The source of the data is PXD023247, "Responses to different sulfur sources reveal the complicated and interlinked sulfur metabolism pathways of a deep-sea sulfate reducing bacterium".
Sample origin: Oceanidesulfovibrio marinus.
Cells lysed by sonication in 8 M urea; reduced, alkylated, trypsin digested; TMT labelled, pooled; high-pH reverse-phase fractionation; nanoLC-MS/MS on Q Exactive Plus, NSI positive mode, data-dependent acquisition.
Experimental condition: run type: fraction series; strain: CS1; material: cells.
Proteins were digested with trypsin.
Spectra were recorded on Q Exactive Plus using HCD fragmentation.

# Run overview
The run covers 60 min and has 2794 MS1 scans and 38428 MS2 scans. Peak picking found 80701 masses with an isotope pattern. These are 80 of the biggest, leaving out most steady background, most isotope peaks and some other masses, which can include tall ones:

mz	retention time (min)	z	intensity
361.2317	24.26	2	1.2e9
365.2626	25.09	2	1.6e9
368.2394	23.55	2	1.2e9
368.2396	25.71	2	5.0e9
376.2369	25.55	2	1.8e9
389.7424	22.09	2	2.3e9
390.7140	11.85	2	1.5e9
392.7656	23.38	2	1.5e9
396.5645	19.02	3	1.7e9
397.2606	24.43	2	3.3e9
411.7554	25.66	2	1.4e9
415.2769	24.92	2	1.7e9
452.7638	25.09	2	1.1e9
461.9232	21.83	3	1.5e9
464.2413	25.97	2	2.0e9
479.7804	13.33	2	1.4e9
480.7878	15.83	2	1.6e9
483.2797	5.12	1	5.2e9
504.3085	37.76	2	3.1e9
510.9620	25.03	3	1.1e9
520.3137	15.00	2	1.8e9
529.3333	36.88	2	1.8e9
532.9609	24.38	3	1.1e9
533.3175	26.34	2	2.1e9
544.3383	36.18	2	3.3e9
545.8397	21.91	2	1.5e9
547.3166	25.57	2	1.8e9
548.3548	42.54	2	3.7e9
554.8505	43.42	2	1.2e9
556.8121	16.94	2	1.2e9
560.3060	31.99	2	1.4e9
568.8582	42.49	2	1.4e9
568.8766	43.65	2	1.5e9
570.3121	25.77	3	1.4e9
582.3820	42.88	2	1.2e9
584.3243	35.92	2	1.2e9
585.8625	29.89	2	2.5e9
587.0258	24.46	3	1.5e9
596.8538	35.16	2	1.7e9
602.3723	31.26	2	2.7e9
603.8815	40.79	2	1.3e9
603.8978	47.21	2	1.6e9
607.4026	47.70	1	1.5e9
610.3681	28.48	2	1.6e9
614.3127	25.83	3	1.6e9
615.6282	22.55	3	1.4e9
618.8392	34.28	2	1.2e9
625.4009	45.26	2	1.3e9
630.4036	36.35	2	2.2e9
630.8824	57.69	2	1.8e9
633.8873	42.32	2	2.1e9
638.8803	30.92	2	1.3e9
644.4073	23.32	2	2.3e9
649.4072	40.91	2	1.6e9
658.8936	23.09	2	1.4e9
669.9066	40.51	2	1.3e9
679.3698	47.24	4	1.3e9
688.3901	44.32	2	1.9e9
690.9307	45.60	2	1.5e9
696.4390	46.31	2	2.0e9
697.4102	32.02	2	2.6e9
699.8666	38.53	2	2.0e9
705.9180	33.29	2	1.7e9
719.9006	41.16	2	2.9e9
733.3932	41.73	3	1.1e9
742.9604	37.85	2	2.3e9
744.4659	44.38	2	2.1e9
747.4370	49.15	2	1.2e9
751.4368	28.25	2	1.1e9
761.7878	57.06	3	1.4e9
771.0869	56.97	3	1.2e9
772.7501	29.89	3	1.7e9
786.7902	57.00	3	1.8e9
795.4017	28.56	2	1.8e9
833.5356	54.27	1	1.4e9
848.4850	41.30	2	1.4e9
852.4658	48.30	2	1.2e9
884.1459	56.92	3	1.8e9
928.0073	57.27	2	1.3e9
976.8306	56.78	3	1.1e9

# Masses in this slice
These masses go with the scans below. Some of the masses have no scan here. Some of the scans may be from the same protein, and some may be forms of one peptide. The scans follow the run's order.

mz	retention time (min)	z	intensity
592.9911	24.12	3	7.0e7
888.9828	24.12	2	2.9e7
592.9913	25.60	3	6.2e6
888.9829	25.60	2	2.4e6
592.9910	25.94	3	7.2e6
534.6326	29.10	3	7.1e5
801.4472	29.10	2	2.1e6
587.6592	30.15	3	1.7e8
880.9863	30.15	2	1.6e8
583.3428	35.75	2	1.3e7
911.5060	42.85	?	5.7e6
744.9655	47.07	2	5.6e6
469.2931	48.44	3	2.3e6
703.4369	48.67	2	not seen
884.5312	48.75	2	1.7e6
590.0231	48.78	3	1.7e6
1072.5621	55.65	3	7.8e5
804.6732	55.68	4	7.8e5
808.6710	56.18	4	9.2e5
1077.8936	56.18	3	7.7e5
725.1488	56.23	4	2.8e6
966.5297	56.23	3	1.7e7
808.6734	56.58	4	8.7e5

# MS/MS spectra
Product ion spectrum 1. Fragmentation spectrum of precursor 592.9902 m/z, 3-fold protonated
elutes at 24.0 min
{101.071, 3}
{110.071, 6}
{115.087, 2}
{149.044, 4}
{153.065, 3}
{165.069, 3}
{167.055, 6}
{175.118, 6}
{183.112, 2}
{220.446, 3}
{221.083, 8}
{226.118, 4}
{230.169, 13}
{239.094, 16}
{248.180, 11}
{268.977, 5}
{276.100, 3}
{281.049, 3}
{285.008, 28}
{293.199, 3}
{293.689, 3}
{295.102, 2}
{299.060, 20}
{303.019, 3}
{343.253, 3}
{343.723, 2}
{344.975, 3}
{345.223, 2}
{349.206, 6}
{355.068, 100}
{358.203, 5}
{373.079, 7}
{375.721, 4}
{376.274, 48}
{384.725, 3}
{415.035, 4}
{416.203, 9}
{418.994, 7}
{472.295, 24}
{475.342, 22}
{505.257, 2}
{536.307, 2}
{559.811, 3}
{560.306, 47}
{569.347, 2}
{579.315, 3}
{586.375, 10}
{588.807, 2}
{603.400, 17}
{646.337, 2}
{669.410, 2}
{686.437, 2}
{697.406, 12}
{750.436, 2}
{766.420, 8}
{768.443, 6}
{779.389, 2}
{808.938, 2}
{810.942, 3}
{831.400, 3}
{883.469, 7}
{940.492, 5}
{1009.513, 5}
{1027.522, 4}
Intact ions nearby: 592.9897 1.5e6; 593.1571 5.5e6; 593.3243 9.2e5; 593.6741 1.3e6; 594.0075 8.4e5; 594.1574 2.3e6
Potential peptides:
1. [+229.1629]-LEPQADGSM[+15.9949]QVK[+229.1629] (0.99)
Source protein: Electron transfer flavoprotein subunit beta (DQK91_00990, A0A6P1ZL71)
Peak identities: {"101.071": "imm. Q", "230.169": "tag ion", "293.689": "y3-NH3 2+", "343.253": "b1", "343.723": "y4-CH4SO 2+", "375.721": "y4 2+", "376.274": "y1", "472.295": "b2", "475.342": "y2", "505.257": "y7 2+", "569.347": "b3", "586.375": "y3-NH3", "603.400": "y3", "669.410": "a4", "686.437": "y4-CH4SO", "697.406": "b4", "750.436": "y4", "768.443": "b5", "883.469": "b6", "940.492": "b7", "1009.513": "y7", "1027.522": "b8"}

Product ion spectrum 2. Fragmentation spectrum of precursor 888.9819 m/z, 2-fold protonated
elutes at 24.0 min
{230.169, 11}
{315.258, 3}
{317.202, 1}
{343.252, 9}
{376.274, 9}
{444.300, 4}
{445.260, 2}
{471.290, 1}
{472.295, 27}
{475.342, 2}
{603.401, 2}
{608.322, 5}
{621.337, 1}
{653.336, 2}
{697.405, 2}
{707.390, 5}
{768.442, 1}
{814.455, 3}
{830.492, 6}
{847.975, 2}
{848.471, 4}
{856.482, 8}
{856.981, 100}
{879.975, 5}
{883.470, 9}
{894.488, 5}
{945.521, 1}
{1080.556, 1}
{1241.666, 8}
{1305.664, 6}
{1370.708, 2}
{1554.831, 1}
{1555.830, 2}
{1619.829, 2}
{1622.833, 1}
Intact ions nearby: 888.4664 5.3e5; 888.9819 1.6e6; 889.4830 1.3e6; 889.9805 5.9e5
Same neutral mass as scan 1, in a different charge state and at about the same time. Shared peaks include that scan's b1, b2, b4, b5, b6, y1, y2 and y3.
Potential peptides:
1. [+229.1629]-LEPQADGSM[+15.9949]QVK[+229.1629] (0.99)
Source protein: Electron transfer flavoprotein subunit beta (DQK91_00990, A0A6P1ZL71)
Peak identities: {"230.169": "tag ion", "315.258": "a1", "343.252": "b1", "376.274": "y1", "444.300": "a2", "472.295": "b2", "475.342": "y2", "603.401": "y3", "621.337": "y10-CH4SO 2+", "653.336": "y10 2+", "697.405": "b4", "768.442": "b5", "830.492": "y6-CH4SO", "856.981": "p-CH4SO 2+", "879.975": "p-H2O 2+", "883.470": "b6", "894.488": "y6", "945.521": "y7-CH4SO", "1080.556": "y8", "1241.666": "y10-CH4SO", "1305.664": "y10", "1370.708": "y11-CH4SO"}

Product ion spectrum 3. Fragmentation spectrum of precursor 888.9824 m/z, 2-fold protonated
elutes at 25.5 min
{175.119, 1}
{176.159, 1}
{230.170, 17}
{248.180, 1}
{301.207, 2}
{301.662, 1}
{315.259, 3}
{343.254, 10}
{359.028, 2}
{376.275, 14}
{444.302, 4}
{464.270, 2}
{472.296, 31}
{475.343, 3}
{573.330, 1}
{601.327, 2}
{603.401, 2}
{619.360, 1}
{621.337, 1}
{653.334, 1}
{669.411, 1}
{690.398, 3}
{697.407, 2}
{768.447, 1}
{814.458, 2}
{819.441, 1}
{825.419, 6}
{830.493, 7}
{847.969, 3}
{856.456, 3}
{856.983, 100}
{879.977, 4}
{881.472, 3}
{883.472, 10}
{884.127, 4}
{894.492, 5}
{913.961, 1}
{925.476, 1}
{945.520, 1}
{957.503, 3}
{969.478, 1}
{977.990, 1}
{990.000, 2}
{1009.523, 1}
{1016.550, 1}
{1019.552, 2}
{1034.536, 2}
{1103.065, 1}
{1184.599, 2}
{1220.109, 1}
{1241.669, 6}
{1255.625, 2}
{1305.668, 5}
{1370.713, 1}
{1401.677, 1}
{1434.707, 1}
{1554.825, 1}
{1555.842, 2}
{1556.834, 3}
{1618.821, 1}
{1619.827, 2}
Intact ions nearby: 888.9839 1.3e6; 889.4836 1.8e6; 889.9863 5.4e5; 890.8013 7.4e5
The same precursor as scan 2. Recurring here: scan 2's b5, b6, y1, y2, y3, y6, y10 and y10 2+.
Potential peptides:
1. [+229.1629]-LEPQADGSM[+15.9949]QVK[+229.1629] (0.99)
Source protein: Electron transfer flavoprotein subunit beta (DQK91_00990, A0A6P1ZL71)
Peak identities: {"230.170": "tag ion", "315.259": "a1", "343.254": "b1", "376.275": "y1", "444.302": "a2", "472.296": "b2", "475.343": "y2", "603.401": "y3", "621.337": "y10-CH4SO 2+", "653.334": "y10 2+", "669.411": "a4", "697.407": "b4", "768.447": "b5", "830.493": "y6-CH4SO", "856.983": "p-CH4SO 2+", "879.977": "p-H2O 2+", "883.472": "b6", "894.492": "y6", "945.520": "y7-CH4SO", "1009.523": "y7", "1016.550": "y8-CH4SO", "1241.669": "y10-CH4SO", "1305.668": "y10", "1370.713": "y11-CH4SO", "1401.677": "b11", "1434.707": "y11"}

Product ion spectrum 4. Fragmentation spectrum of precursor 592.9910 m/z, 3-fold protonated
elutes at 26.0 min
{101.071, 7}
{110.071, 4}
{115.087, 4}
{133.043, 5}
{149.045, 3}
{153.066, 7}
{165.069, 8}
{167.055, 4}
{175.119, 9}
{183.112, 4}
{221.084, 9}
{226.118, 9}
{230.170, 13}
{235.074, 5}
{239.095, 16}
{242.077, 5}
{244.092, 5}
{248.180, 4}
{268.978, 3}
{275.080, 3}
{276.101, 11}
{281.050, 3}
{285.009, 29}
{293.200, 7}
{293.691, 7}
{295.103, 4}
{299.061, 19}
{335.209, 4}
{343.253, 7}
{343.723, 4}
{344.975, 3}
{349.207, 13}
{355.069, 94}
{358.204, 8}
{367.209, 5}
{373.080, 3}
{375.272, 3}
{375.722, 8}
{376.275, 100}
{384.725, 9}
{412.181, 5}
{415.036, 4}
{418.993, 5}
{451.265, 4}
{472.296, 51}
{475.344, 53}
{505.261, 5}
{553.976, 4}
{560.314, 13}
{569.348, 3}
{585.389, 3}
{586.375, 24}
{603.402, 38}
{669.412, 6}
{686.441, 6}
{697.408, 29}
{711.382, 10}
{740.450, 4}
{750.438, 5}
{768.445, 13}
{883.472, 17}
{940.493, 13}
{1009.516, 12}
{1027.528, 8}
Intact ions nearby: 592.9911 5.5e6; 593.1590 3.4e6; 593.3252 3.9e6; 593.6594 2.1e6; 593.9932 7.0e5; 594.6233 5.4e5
Same neutral mass as scan 3, at another charge. Recurring here: that scan's b2, b4, b5, b6, y1, y2, y3 and y7.
Potential peptides:
1. [+229.1629]-LEPQADGSM[+15.9949]QVK[+229.1629] (0.99)
Source protein: Electron transfer flavoprotein subunit beta (DQK91_00990, A0A6P1ZL71)
Peak identities: {"101.071": "imm. Q", "226.118": "internal PQ", "230.170": "tag ion", "235.074": "internal SM[+15.9949]", "244.092": "internal ADG", "276.101": "internal M[+15.9949]Q", "293.691": "y3-NH3 2+", "343.253": "b1", "343.723": "y4-CH4SO 2+", "367.209": "y4-NH3 2+", "375.722": "y4 2+", "376.275": "y1", "412.181": "internal PQAD", "472.296": "b2", "475.344": "y2", "505.261": "y7 2+", "569.348": "b3", "585.389": "y3-H2O", "586.375": "y3-NH3", "603.402": "y3", "669.412": "a4", "686.441": "y4-CH4SO", "697.408": "b4", "740.450": "a5", "750.438": "y4", "768.445": "b5", "883.472": "b6", "940.493": "b7", "1009.516": "y7", "1027.528": "b8"}

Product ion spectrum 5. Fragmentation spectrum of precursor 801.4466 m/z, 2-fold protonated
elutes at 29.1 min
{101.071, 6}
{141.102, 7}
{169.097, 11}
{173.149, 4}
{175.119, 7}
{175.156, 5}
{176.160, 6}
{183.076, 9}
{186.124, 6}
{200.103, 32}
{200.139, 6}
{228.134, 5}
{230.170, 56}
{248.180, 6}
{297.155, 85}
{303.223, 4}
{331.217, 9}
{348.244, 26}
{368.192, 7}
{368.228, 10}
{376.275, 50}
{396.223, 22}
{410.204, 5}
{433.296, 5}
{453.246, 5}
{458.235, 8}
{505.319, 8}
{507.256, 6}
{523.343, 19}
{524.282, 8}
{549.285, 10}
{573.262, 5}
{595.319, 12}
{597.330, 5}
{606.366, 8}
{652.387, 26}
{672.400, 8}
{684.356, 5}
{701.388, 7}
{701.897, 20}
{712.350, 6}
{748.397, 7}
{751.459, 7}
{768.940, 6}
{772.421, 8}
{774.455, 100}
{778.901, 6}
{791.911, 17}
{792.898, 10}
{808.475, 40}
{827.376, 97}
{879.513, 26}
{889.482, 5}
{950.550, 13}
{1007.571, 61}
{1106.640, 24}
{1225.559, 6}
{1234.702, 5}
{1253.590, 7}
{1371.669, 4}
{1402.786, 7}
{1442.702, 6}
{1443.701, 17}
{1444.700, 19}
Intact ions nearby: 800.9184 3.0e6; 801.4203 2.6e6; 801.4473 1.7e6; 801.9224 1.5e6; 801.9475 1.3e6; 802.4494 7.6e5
Potential peptides:
1. AQPAQVGAAGVEFK[+229.1629] (0.99)
Source protein: Electron transfer flavoprotein subunit beta (DQK91_00990, A0A6P1ZL71)
Peak identities: {"101.071": "imm. Q", "141.102": "internal PA-CO", "169.097": "internal PA", "183.076": "b2-NH3", "200.103": "b2", "200.139": "internal QV-CO", "228.134": "internal QV", "230.170": "tag ion", "297.155": "b3", "368.192": "b4", "376.275": "y1", "396.223": "internal PAQV", "453.246": "internal PAQVG", "523.343": "y2", "524.282": "internal PAQVGA", "595.319": "b6", "652.387": "y3", "701.897": "y12 2+", "751.459": "y4", "808.475": "y5", "879.513": "y6", "950.550": "y7", "1007.571": "y8", "1106.640": "y9", "1234.702": "y10", "1402.786": "y12"}

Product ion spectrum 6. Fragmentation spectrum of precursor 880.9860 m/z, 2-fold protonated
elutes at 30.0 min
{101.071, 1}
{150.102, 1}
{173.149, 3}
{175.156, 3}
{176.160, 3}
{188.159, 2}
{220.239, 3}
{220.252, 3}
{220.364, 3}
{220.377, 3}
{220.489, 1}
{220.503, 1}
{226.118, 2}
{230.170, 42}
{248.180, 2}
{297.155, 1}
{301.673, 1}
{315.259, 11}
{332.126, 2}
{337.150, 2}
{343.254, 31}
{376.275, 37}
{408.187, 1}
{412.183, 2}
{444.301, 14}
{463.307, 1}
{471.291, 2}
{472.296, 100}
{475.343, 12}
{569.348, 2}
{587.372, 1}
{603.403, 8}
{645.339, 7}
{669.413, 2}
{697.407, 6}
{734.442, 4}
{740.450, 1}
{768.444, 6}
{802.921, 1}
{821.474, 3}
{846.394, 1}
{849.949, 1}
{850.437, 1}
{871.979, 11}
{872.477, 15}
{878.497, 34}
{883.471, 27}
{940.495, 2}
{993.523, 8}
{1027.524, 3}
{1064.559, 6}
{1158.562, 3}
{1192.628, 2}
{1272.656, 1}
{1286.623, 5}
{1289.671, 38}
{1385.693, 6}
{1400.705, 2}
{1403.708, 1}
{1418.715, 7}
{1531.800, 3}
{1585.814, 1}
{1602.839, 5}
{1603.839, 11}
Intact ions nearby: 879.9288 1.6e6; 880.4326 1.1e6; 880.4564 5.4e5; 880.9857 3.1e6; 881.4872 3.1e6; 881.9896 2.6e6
Relative to scan 1, this peptide measures about 15.99 Da lighter. Shared peaks include scan 1's b4, b5, b6, b7, b8, y1, y2 and y3. Shifted by that mass: scan 1's y4 to 734.442, y7 to 993.523.
Potential peptides:
1. [+229.1629]-LEPQADGSMQVK[+229.1629] (0.99)
Source protein: Electron transfer flavoprotein subunit beta (DQK91_00990, A0A6P1ZL71)
Peak identities: {"101.071": "imm. Q", "226.118": "internal PQ", "230.170": "tag ion", "297.155": "internal PQA", "315.259": "a1", "343.254": "b1", "376.275": "y1", "412.183": "internal PQAD", "444.301": "a2", "472.296": "b2", "475.343": "y2", "569.348": "b3", "603.403": "y3", "645.339": "y10 2+", "669.413": "a4", "697.407": "b4", "734.442": "y4", "740.450": "a5", "768.444": "b5", "821.474": "y5", "871.979": "p-H2O 2+", "872.477": "p-NH3 2+", "878.497": "y6", "883.471": "b6", "940.495": "b7", "993.523": "y7", "1027.524": "b8", "1064.559": "y8", "1158.562": "b9", "1192.628": "y9", "1272.656": "y10-NH3", "1286.623": "b10", "1289.671": "y10", "1385.693": "b11", "1400.705": "y11-H2O", "1418.715": "y11"}

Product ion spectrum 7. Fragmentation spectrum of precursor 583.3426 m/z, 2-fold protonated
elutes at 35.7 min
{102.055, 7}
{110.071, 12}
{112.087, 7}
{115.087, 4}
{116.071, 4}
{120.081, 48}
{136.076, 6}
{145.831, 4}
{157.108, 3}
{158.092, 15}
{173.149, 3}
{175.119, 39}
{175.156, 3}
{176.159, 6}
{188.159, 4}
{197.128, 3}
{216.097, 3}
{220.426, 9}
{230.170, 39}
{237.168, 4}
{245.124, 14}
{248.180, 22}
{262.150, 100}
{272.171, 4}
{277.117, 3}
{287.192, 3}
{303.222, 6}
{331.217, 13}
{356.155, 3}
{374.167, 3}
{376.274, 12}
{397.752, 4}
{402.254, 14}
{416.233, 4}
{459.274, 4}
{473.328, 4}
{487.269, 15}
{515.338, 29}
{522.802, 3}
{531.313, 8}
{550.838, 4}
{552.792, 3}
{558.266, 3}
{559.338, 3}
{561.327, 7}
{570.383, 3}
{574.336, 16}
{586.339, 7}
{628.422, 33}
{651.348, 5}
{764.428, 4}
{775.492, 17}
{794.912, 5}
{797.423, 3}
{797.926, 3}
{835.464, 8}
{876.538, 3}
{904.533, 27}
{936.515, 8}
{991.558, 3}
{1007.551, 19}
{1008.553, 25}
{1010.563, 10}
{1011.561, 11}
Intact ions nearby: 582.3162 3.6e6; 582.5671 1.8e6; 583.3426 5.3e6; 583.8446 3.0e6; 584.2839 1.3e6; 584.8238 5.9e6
Potential peptides:
1. [+229.1629]-TALIFESR (0.99)
Source protein: Tetratricopeptide repeat protein (DQK91_15020, A0A6P1ZE75)
Peak identities: {"102.055": "imm. E", "112.087": "imm. R-NH3", "120.081": "imm. F", "157.108": "y1-H2O", "158.092": "y1-NH3", "175.119": "y1", "230.170": "tag ion", "245.124": "y2-NH3", "262.150": "y2", "277.117": "internal FE", "303.222": "a1", "331.217": "b1", "374.167": "y3-NH3", "402.254": "b2", "515.338": "b3", "574.336": "p-H2O 2+", "628.422": "b4", "651.348": "y5", "764.428": "y6", "775.492": "b5", "835.464": "y7", "876.538": "a6", "904.533": "b6", "991.558": "b7"}

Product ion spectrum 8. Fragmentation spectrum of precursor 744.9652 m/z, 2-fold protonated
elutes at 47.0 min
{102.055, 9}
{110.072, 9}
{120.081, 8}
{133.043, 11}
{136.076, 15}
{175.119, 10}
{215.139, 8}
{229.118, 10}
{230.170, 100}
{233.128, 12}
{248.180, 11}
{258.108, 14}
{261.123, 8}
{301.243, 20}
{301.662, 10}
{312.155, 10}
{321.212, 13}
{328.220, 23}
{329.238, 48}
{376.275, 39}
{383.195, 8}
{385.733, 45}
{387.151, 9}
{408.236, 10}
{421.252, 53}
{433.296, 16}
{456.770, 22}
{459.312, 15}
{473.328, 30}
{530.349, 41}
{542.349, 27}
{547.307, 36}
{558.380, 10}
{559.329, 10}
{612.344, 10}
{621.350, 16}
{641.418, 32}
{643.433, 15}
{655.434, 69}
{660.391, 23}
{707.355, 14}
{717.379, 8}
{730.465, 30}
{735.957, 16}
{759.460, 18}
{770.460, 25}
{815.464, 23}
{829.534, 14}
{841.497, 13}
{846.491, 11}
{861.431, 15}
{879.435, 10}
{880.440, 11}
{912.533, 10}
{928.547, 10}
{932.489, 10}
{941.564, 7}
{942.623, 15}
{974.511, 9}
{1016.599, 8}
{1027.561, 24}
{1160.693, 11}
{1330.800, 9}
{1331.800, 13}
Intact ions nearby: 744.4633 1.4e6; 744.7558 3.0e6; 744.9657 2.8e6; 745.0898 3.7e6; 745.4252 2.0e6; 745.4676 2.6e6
Potential peptides:
1. [+229.1629]-VW[+31.9898]LVSLGPK[+229.1629] (0.90)
Source protein: Electron transfer flavoprotein subunit beta (DQK91_00990, A0A6P1ZL71)
Peak identities: {"230.170": "tag ion", "301.243": "a1", "329.238": "b1", "376.275": "y1", "473.328": "y2", "530.349": "y3", "547.307": "b2", "643.433": "y4", "660.391": "b3", "730.465": "y5", "735.957": "p-H2O 2+", "759.460": "b4", "829.534": "y6", "846.491": "b5", "941.564": "b6-H2O", "942.623": "y7", "1016.599": "b7", "1160.693": "y8"}

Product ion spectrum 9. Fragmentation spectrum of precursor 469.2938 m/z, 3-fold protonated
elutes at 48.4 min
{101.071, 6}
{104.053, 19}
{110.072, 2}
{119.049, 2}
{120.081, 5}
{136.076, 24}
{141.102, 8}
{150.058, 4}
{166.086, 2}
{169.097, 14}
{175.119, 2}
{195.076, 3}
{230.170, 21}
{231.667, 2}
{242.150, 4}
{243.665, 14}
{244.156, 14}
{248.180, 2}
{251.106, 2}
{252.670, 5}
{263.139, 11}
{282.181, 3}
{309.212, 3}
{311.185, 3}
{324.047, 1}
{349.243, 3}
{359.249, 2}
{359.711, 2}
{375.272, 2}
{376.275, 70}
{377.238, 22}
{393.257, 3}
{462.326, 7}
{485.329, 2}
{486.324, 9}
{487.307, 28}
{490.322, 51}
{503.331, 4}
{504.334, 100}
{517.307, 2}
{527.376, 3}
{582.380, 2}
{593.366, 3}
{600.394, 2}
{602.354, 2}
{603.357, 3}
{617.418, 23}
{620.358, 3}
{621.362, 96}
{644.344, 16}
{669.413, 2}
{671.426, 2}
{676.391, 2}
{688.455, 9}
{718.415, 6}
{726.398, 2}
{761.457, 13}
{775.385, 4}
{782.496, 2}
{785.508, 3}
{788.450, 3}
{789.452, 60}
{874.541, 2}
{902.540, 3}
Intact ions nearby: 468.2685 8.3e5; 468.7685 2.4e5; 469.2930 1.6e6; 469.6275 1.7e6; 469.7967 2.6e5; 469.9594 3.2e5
Potential peptides:
1. [+229.1629]-FIMPAIQK[+229.1629] (0.99)
Source protein: Electron transfer flavoprotein subunit beta (DQK91_00990, A0A6P1ZL71)
Peak identities: {"101.071": "imm. Q", "104.053": "imm. M", "120.081": "imm. F", "141.102": "internal PA-CO", "169.097": "internal PA", "230.170": "tag ion", "242.150": "internal IQ", "244.156": "y2-NH3 2+", "252.670": "y2 2+", "282.181": "internal PAI", "309.212": "y3 2+", "349.243": "a1", "359.249": "y1-NH3", "376.275": "y1", "377.238": "b1", "393.257": "y5 2+", "462.326": "a2", "486.324": "y2-H2O", "487.307": "y2-NH3", "490.322": "b2", "504.334": "y2", "593.366": "a3", "600.394": "y3-NH3", "603.357": "b3-H2O", "617.418": "y3", "621.362": "b3", "671.426": "y4-NH3", "688.455": "y4", "718.415": "b4", "761.457": "a5", "785.508": "y5", "789.452": "b5", "874.541": "a6", "902.540": "b6"}

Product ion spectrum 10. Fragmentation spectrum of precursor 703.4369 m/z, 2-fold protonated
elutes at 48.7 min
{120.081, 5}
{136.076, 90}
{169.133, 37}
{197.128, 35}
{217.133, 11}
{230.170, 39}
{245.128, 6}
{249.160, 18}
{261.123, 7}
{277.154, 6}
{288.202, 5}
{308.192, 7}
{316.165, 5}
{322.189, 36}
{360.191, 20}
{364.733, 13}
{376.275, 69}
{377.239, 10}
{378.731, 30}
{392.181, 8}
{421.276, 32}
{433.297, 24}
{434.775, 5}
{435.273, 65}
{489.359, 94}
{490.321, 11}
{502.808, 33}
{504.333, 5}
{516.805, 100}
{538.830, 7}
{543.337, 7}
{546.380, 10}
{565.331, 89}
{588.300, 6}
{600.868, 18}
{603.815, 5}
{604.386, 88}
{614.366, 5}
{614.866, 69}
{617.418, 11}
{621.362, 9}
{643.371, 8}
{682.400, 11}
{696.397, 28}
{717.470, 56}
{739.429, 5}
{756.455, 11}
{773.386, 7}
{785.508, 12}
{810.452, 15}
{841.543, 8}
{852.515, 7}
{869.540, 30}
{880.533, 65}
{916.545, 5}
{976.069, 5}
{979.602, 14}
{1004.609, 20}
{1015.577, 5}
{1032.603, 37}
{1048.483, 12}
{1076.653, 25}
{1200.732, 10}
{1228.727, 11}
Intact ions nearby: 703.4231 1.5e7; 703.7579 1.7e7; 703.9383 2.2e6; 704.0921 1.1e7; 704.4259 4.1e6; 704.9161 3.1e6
The same neutral mass as scan 9, at another charge and at about the same time. The peaks in common include scan 9's b1, b2, b3, y1, y2, y3 and y5.
Potential peptides:
1. [+229.1629]-FIMPAIQK[+229.1629] (0.90)
Source protein: Electron transfer flavoprotein subunit beta (DQK91_00990, A0A6P1ZL71)
Peak identities: {"120.081": "imm. F", "230.170": "tag ion", "376.275": "y1", "377.239": "b1", "490.321": "b2", "504.333": "y2", "617.418": "y3", "621.362": "b3", "785.508": "y5", "916.545": "y6"}
Likely interfering peptide: [+229.1629]-RQEILYPVYLDLK[+229.1629] (3+), giving y2 489.359, y3 604.386, b3 643.371, y4 717.470, b4 756.455, b5 869.540, y5 880.533, y6 979.602, b6 1032.603, y7 1076.653, b8 1228.727

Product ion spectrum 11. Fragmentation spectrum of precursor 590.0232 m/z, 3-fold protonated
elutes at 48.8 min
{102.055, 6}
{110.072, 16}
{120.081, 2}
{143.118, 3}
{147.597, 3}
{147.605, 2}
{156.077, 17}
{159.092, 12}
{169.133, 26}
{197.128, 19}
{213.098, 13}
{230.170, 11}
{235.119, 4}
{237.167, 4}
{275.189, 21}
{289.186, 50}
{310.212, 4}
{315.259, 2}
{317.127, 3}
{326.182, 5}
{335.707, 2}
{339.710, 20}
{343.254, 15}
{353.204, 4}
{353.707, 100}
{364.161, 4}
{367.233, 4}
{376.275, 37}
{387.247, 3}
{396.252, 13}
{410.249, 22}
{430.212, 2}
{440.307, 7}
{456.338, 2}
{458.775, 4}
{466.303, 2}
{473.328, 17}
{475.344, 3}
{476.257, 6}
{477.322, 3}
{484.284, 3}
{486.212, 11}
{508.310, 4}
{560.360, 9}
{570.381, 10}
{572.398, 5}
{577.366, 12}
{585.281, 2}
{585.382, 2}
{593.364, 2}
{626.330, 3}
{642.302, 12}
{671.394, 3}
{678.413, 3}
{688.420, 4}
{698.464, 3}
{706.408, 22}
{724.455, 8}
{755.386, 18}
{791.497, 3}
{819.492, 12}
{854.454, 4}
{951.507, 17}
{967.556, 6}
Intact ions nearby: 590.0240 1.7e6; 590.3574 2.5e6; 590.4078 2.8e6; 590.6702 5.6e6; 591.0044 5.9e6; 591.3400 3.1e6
Potential peptides:
1. [+229.1629]-LLNPGWGLQSPK[+229.1629] (0.99)
Source protein: Glycosyltransferase family 2 protein (E8L03_01830, A0ABX6NAX8)
Peak identities: {"159.092": "imm. W", "230.170": "tag ion", "237.167": "y2 2+", "315.259": "a1", "335.707": "y4-H2O 2+", "343.254": "b1", "376.275": "y1", "456.338": "b2", "473.328": "y2", "560.360": "y3", "570.381": "b3", "671.394": "y4-NH3", "688.420": "y4", "724.455": "b5", "967.556": "b7"}

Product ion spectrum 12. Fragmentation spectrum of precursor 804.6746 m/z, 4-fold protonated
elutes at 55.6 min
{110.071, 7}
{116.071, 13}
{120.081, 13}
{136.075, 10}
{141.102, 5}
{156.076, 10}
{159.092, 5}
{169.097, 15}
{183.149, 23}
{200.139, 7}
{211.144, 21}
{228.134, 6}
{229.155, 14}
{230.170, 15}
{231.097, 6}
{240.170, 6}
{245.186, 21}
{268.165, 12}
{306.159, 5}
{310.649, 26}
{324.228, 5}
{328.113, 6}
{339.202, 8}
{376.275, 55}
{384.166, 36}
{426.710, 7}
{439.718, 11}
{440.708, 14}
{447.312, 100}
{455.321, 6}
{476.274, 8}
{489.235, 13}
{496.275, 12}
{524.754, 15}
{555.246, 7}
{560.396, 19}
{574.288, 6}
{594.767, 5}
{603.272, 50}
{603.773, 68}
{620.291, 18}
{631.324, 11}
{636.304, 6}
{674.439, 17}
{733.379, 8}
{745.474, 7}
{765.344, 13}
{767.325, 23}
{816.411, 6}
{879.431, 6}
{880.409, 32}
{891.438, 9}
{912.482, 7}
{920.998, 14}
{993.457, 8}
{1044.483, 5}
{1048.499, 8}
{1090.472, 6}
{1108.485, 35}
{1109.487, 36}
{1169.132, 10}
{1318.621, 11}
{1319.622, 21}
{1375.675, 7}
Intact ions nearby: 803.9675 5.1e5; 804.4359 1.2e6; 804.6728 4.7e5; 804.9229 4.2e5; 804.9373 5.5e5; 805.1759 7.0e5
Potential peptides:
1. [+229.1629]-NEM[+15.9949]M[+15.9949]LPAVLDPWAGHALYEAANLAK[+229.1629] (0.90)
Source protein: Electron transfer flavoprotein subunit beta (DQK91_00990, A0A6P1ZL71)
Peak identities: {"110.071": "imm. H", "136.075": "imm. Y", "141.102": "internal PA-CO", "159.092": "imm. W", "169.097": "internal PA", "183.149": "internal LP-CO", "200.139": "internal NL-CO", "211.144": "internal LP", "228.134": "internal NL", "230.170": "tag ion", "268.165": "internal PAV", "376.275": "y1", "447.312": "y2", "496.275": "y12 3+", "560.396": "y3", "620.291": "b3", "674.439": "y4", "745.474": "y5", "767.325": "b4", "816.411": "b5-CH4SO", "880.409": "b5", "912.482": "y15-NH3 2+", "920.998": "y15 2+", "1048.499": "b7", "1319.622": "b22-H2O 2+", "1375.675": "b10"}

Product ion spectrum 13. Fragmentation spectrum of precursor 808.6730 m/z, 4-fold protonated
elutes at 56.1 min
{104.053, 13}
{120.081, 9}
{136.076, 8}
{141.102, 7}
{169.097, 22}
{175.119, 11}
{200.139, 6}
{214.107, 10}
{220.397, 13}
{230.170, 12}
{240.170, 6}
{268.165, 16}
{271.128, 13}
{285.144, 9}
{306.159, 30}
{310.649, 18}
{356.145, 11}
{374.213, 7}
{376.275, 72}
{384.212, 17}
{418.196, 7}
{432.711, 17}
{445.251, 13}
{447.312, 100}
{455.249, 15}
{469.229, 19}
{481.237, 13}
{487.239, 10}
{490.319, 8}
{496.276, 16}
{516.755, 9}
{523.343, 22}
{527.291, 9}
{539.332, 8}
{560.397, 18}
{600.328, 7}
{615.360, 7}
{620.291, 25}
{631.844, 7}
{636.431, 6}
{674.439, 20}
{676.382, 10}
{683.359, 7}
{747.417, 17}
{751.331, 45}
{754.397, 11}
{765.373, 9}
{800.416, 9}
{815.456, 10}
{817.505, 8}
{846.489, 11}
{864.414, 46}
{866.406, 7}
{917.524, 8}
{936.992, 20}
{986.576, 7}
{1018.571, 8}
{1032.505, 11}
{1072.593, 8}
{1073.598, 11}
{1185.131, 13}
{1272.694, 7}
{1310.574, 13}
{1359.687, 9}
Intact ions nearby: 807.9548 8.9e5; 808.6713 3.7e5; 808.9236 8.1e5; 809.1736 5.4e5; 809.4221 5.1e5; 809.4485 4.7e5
Potential peptides:
1. [+229.1629]-NEM[+15.9949]MLPAVLDPW[+31.9898]AGHALYEAANLAK[+229.1629] (0.35)
Source protein: Electron transfer flavoprotein subunit beta (DQK91_00990, A0A6P1ZL71), if the peptide is right
Peak identities: {"104.053": "imm. M", "136.076": "imm. Y", "141.102": "internal PA-CO", "169.097": "internal PA", "230.170": "tag ion", "268.165": "internal PAV", "376.275": "y1", "447.312": "y2", "455.249": "b2-H2O", "496.276": "y12 3+", "560.397": "y3", "620.291": "b3", "674.439": "y4", "751.331": "b4", "800.416": "b5-CH4SO", "864.414": "b5", "936.992": "y15 2+", "1032.505": "b7", "1359.687": "b10"}

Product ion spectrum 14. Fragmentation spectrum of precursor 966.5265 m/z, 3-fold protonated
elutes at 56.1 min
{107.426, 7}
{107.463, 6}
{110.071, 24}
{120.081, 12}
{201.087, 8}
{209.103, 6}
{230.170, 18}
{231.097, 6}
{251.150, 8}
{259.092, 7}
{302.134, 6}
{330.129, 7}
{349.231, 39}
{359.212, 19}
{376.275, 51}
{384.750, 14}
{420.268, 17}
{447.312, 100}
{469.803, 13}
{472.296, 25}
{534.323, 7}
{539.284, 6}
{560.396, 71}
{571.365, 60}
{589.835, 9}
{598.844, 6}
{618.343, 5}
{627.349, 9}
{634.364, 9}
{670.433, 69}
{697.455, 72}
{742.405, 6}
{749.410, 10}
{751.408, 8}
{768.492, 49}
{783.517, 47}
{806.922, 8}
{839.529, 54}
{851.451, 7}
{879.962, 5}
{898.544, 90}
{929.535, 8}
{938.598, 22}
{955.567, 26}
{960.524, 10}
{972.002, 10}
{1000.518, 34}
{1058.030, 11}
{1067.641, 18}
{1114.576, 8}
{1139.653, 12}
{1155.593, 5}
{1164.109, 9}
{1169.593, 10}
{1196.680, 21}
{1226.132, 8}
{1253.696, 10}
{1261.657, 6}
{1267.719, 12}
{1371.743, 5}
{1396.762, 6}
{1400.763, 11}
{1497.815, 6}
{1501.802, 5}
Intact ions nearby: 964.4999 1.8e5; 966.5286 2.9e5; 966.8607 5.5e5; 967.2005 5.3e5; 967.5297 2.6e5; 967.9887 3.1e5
Potential peptides:
1. [+229.1629]-ELVVLDGPSGGFTEAEEVAAHLAK[+229.1629] (0.99)
Source protein: Electron transfer flavoprotein subunit beta (DQK91_00990, A0A6P1ZL71)
Peak identities: {"110.071": "imm. H", "120.081": "imm. F", "201.087": "internal EA", "209.103": "internal AH", "230.170": "tag ion", "231.097": "internal TE", "251.150": "internal HL", "259.092": "internal EE", "302.134": "internal TEA", "330.129": "internal EAE", "349.231": "y4 2+", "359.212": "b1", "376.275": "y1", "384.750": "y5 2+", "420.268": "y6 2+", "447.312": "y2", "469.803": "y7 2+", "472.296": "b2", "534.323": "y8 2+", "560.396": "y3", "571.365": "b3", "589.835": "y9-H2O 2+", "598.844": "y9 2+", "634.364": "y10 2+", "670.433": "b4", "697.455": "y4", "749.410": "y12 2+", "768.492": "y5", "783.517": "b5", "839.529": "y6", "851.451": "y14 2+", "879.962": "y15 2+", "898.544": "b6", "938.598": "y7", "955.567": "b7", "960.524": "p-H2O 3+", "972.002": "y17 2+", "1000.518": "y18 2+", "1058.030": "y19 2+", "1067.641": "y8", "1114.576": "y20 2+", "1139.653": "b9", "1155.593": "y21-NH3 2+", "1164.109": "y21 2+", "1169.593": "b21 2+", "1196.680": "b10", "1226.132": "b22 2+", "1253.696": "b11", "1261.657": "b23 2+", "1267.719": "y10", "1396.762": "y11", "1400.763": "b12", "1497.815": "y12", "1501.802": "b13"}

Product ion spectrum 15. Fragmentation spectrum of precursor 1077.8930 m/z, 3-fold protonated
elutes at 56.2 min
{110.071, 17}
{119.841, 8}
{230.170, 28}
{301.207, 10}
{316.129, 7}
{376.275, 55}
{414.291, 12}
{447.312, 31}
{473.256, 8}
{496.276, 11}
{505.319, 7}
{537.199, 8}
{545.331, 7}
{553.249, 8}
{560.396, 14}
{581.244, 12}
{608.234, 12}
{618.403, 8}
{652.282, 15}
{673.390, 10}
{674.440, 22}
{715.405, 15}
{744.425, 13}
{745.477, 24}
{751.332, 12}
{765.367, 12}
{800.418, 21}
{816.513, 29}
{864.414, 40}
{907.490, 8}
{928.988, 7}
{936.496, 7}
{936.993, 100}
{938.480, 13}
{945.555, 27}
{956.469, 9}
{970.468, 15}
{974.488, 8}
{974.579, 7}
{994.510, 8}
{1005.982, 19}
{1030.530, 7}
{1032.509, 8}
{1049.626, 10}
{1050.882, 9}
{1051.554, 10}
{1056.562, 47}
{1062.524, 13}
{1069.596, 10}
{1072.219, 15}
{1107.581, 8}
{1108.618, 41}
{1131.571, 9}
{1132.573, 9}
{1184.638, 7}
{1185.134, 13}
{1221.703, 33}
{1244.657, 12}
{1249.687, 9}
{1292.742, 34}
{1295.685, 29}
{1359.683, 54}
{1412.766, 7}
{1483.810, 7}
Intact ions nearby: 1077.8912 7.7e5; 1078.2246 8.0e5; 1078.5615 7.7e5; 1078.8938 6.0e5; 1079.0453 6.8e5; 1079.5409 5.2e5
Compared with scan 12, this peptide measures about 15.99 Da heavier. The peaks in common include that scan's y1, y2, y3, y4 and y5.
Potential peptides:
1. [+229.1629]-NEM[+15.9949]MLPAVLDPW[+31.9898]AGHALYEAANLAK[+229.1629] (0.50)
2. [+229.1629]-NEMM[+15.9949]LPAVLDPW[+31.9898]AGHALYEAANLAK[+229.1629] (0.35)
Source protein: Electron transfer flavoprotein subunit beta (DQK91_00990, A0A6P1ZL71)
Peak identities, assuming the first: {"110.071": "imm. H", "230.170": "tag ion", "316.129": "internal PW[+31.9898]", "376.275": "y1", "447.312": "y2", "473.256": "b2", "496.276": "internal PAVLD", "560.396": "y3", "581.244": "internal PW[+31.9898]AGH", "652.282": "internal PW[+31.9898]AGHA", "674.440": "y4", "715.405": "y11 2+", "745.477": "y5", "751.332": "b4", "800.418": "b5-CH4SO", "816.513": "y6", "864.414": "b5", "936.993": "y15 2+", "945.555": "y7", "970.468": "b15 2+", "994.510": "y16 2+", "1005.982": "b16 2+", "1032.509": "b7", "1056.562": "p-CH4SO 3+", "1062.524": "b17 2+", "1072.219": "p-NH3 3+", "1108.618": "y8", "1131.571": "b8", "1132.573": "b8 isotope", "1184.638": "y20 2+", "1185.134": "y20 2+ isotope", "1221.703": "y9", "1244.657": "b9", "1292.742": "y10", "1295.685": "b10-CH4SO", "1359.683": "b10", "1412.766": "y11-NH3"}

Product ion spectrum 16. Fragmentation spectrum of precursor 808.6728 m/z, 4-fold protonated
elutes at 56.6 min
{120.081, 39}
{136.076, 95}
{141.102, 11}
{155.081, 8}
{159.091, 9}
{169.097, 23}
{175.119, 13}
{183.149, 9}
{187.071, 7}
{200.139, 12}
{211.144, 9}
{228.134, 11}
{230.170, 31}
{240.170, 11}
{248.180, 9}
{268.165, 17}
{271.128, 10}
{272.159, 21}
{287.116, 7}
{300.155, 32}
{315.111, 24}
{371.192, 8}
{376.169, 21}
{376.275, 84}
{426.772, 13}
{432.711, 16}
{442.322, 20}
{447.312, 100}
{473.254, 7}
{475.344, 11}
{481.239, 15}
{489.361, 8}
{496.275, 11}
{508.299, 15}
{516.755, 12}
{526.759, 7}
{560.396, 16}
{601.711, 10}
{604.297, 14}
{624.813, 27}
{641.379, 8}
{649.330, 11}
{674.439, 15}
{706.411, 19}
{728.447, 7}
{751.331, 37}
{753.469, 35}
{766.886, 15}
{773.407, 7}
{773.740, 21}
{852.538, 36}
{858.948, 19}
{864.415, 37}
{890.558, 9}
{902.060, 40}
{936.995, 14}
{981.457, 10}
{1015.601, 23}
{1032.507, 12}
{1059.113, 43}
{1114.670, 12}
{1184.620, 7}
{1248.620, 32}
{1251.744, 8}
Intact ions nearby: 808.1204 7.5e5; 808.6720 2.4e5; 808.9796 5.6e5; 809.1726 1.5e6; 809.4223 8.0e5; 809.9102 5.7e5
Potential peptides:
1. [+229.1629]-NEMM[+15.9949]LPAVLDPW[+31.9898]AGHALYEAANLAK[+229.1629] (0.35)
Source protein: Electron transfer flavoprotein subunit beta (DQK91_00990, A0A6P1ZL71), if the peptide is right
Peak identities: {"136.076": "imm. Y", "159.091": "imm. W", "230.170": "tag ion", "268.165": "internal PAV", "376.275": "y1", "447.312": "y2", "473.254": "b2", "496.275": "y12 3+", "560.396": "y3", "604.297": "b3", "674.439": "y4", "728.447": "y5-NH3", "751.331": "b4", "864.415": "b5", "936.995": "y15 2+", "1032.507": "b7", "1184.620": "y20 2+"}

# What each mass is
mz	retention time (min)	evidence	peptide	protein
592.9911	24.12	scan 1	[+229.1629]-LEPQADGSM[+15.9949]QVK[+229.1629]	Electron transfer flavoprotein subunit beta (A0A6P1ZL71)
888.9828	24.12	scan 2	[+229.1629]-LEPQADGSM[+15.9949]QVK[+229.1629]	Electron transfer flavoprotein subunit beta (A0A6P1ZL71)
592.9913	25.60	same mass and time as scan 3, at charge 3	[+229.1629]-LEPQADGSM[+15.9949]QVK[+229.1629]	Electron transfer flavoprotein subunit beta (A0A6P1ZL71)
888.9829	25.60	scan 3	[+229.1629]-LEPQADGSM[+15.9949]QVK[+229.1629]	Electron transfer flavoprotein subunit beta (A0A6P1ZL71)
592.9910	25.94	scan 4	[+229.1629]-LEPQADGSM[+15.9949]QVK[+229.1629]	Electron transfer flavoprotein subunit beta (A0A6P1ZL71)
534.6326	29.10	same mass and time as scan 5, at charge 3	AQPAQVGAAGVEFK[+229.1629]	Electron transfer flavoprotein subunit beta (A0A6P1ZL71)
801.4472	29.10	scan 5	AQPAQVGAAGVEFK[+229.1629]	Electron transfer flavoprotein subunit beta (A0A6P1ZL71)
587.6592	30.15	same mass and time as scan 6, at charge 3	[+229.1629]-LEPQADGSMQVK[+229.1629]	Electron transfer flavoprotein subunit beta (A0A6P1ZL71)
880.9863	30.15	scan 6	[+229.1629]-LEPQADGSMQVK[+229.1629]	Electron transfer flavoprotein subunit beta (A0A6P1ZL71)
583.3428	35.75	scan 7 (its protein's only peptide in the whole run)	[+229.1629]-TALIFESR	Tetratricopeptide repeat protein (A0A6P1ZE75) (rests on one peptide)
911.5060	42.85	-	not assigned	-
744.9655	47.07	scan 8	[+229.1629]-VW[+31.9898]LVSLGPK[+229.1629]	Electron transfer flavoprotein subunit beta (A0A6P1ZL71)
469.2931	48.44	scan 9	[+229.1629]-FIMPAIQK[+229.1629]	Electron transfer flavoprotein subunit beta (A0A6P1ZL71)
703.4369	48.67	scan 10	[+229.1629]-FIMPAIQK[+229.1629]	Electron transfer flavoprotein subunit beta (A0A6P1ZL71)
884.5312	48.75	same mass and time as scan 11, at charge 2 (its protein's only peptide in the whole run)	[+229.1629]-LLNPGWGLQSPK[+229.1629]	Glycosyltransferase family 2 protein (A0ABX6NAX8) (rests on one peptide)
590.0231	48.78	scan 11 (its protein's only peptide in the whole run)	[+229.1629]-LLNPGWGLQSPK[+229.1629]	Glycosyltransferase family 2 protein (A0ABX6NAX8) (rests on one peptide)
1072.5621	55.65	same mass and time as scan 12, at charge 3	[+229.1629]-NEM[+15.9949]M[+15.9949]LPAVLDPWAGHALYEAANLAK[+229.1629]	Electron transfer flavoprotein subunit beta (A0A6P1ZL71)
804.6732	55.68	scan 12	[+229.1629]-NEM[+15.9949]M[+15.9949]LPAVLDPWAGHALYEAANLAK[+229.1629]	Electron transfer flavoprotein subunit beta (A0A6P1ZL71)
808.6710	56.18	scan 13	[+229.1629]-NEM[+15.9949]MLPAVLDPW[+31.9898]AGHALYEAANLAK[+229.1629] (only a guess)	Electron transfer flavoprotein subunit beta (A0A6P1ZL71), if the peptide is right
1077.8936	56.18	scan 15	[+229.1629]-NEM[+15.9949]MLPAVLDPW[+31.9898]AGHALYEAANLAK[+229.1629] (site uncertain)	Electron transfer flavoprotein subunit beta (A0A6P1ZL71)
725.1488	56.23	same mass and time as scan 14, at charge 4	[+229.1629]-ELVVLDGPSGGFTEAEEVAAHLAK[+229.1629]	Electron transfer flavoprotein subunit beta (A0A6P1ZL71)
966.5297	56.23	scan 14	[+229.1629]-ELVVLDGPSGGFTEAEEVAAHLAK[+229.1629]	Electron transfer flavoprotein subunit beta (A0A6P1ZL71)
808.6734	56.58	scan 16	[+229.1629]-NEMM[+15.9949]LPAVLDPW[+31.9898]AGHALYEAANLAK[+229.1629] (only a guess)	Electron transfer flavoprotein subunit beta (A0A6P1ZL71), if the peptide is right

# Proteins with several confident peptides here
- Scans 1, 2, 3, 4, 5, 6, 8, 9, 10, 12, 14 and 15: 6 peptides of Electron transfer flavoprotein subunit beta (DQK91_00990, A0A6P1ZL71). These scans cover residues 32-56, 63-71, 88-111, 160-171 and 214-235 of its 267 residues. Scans 13 and 16 may belong here too.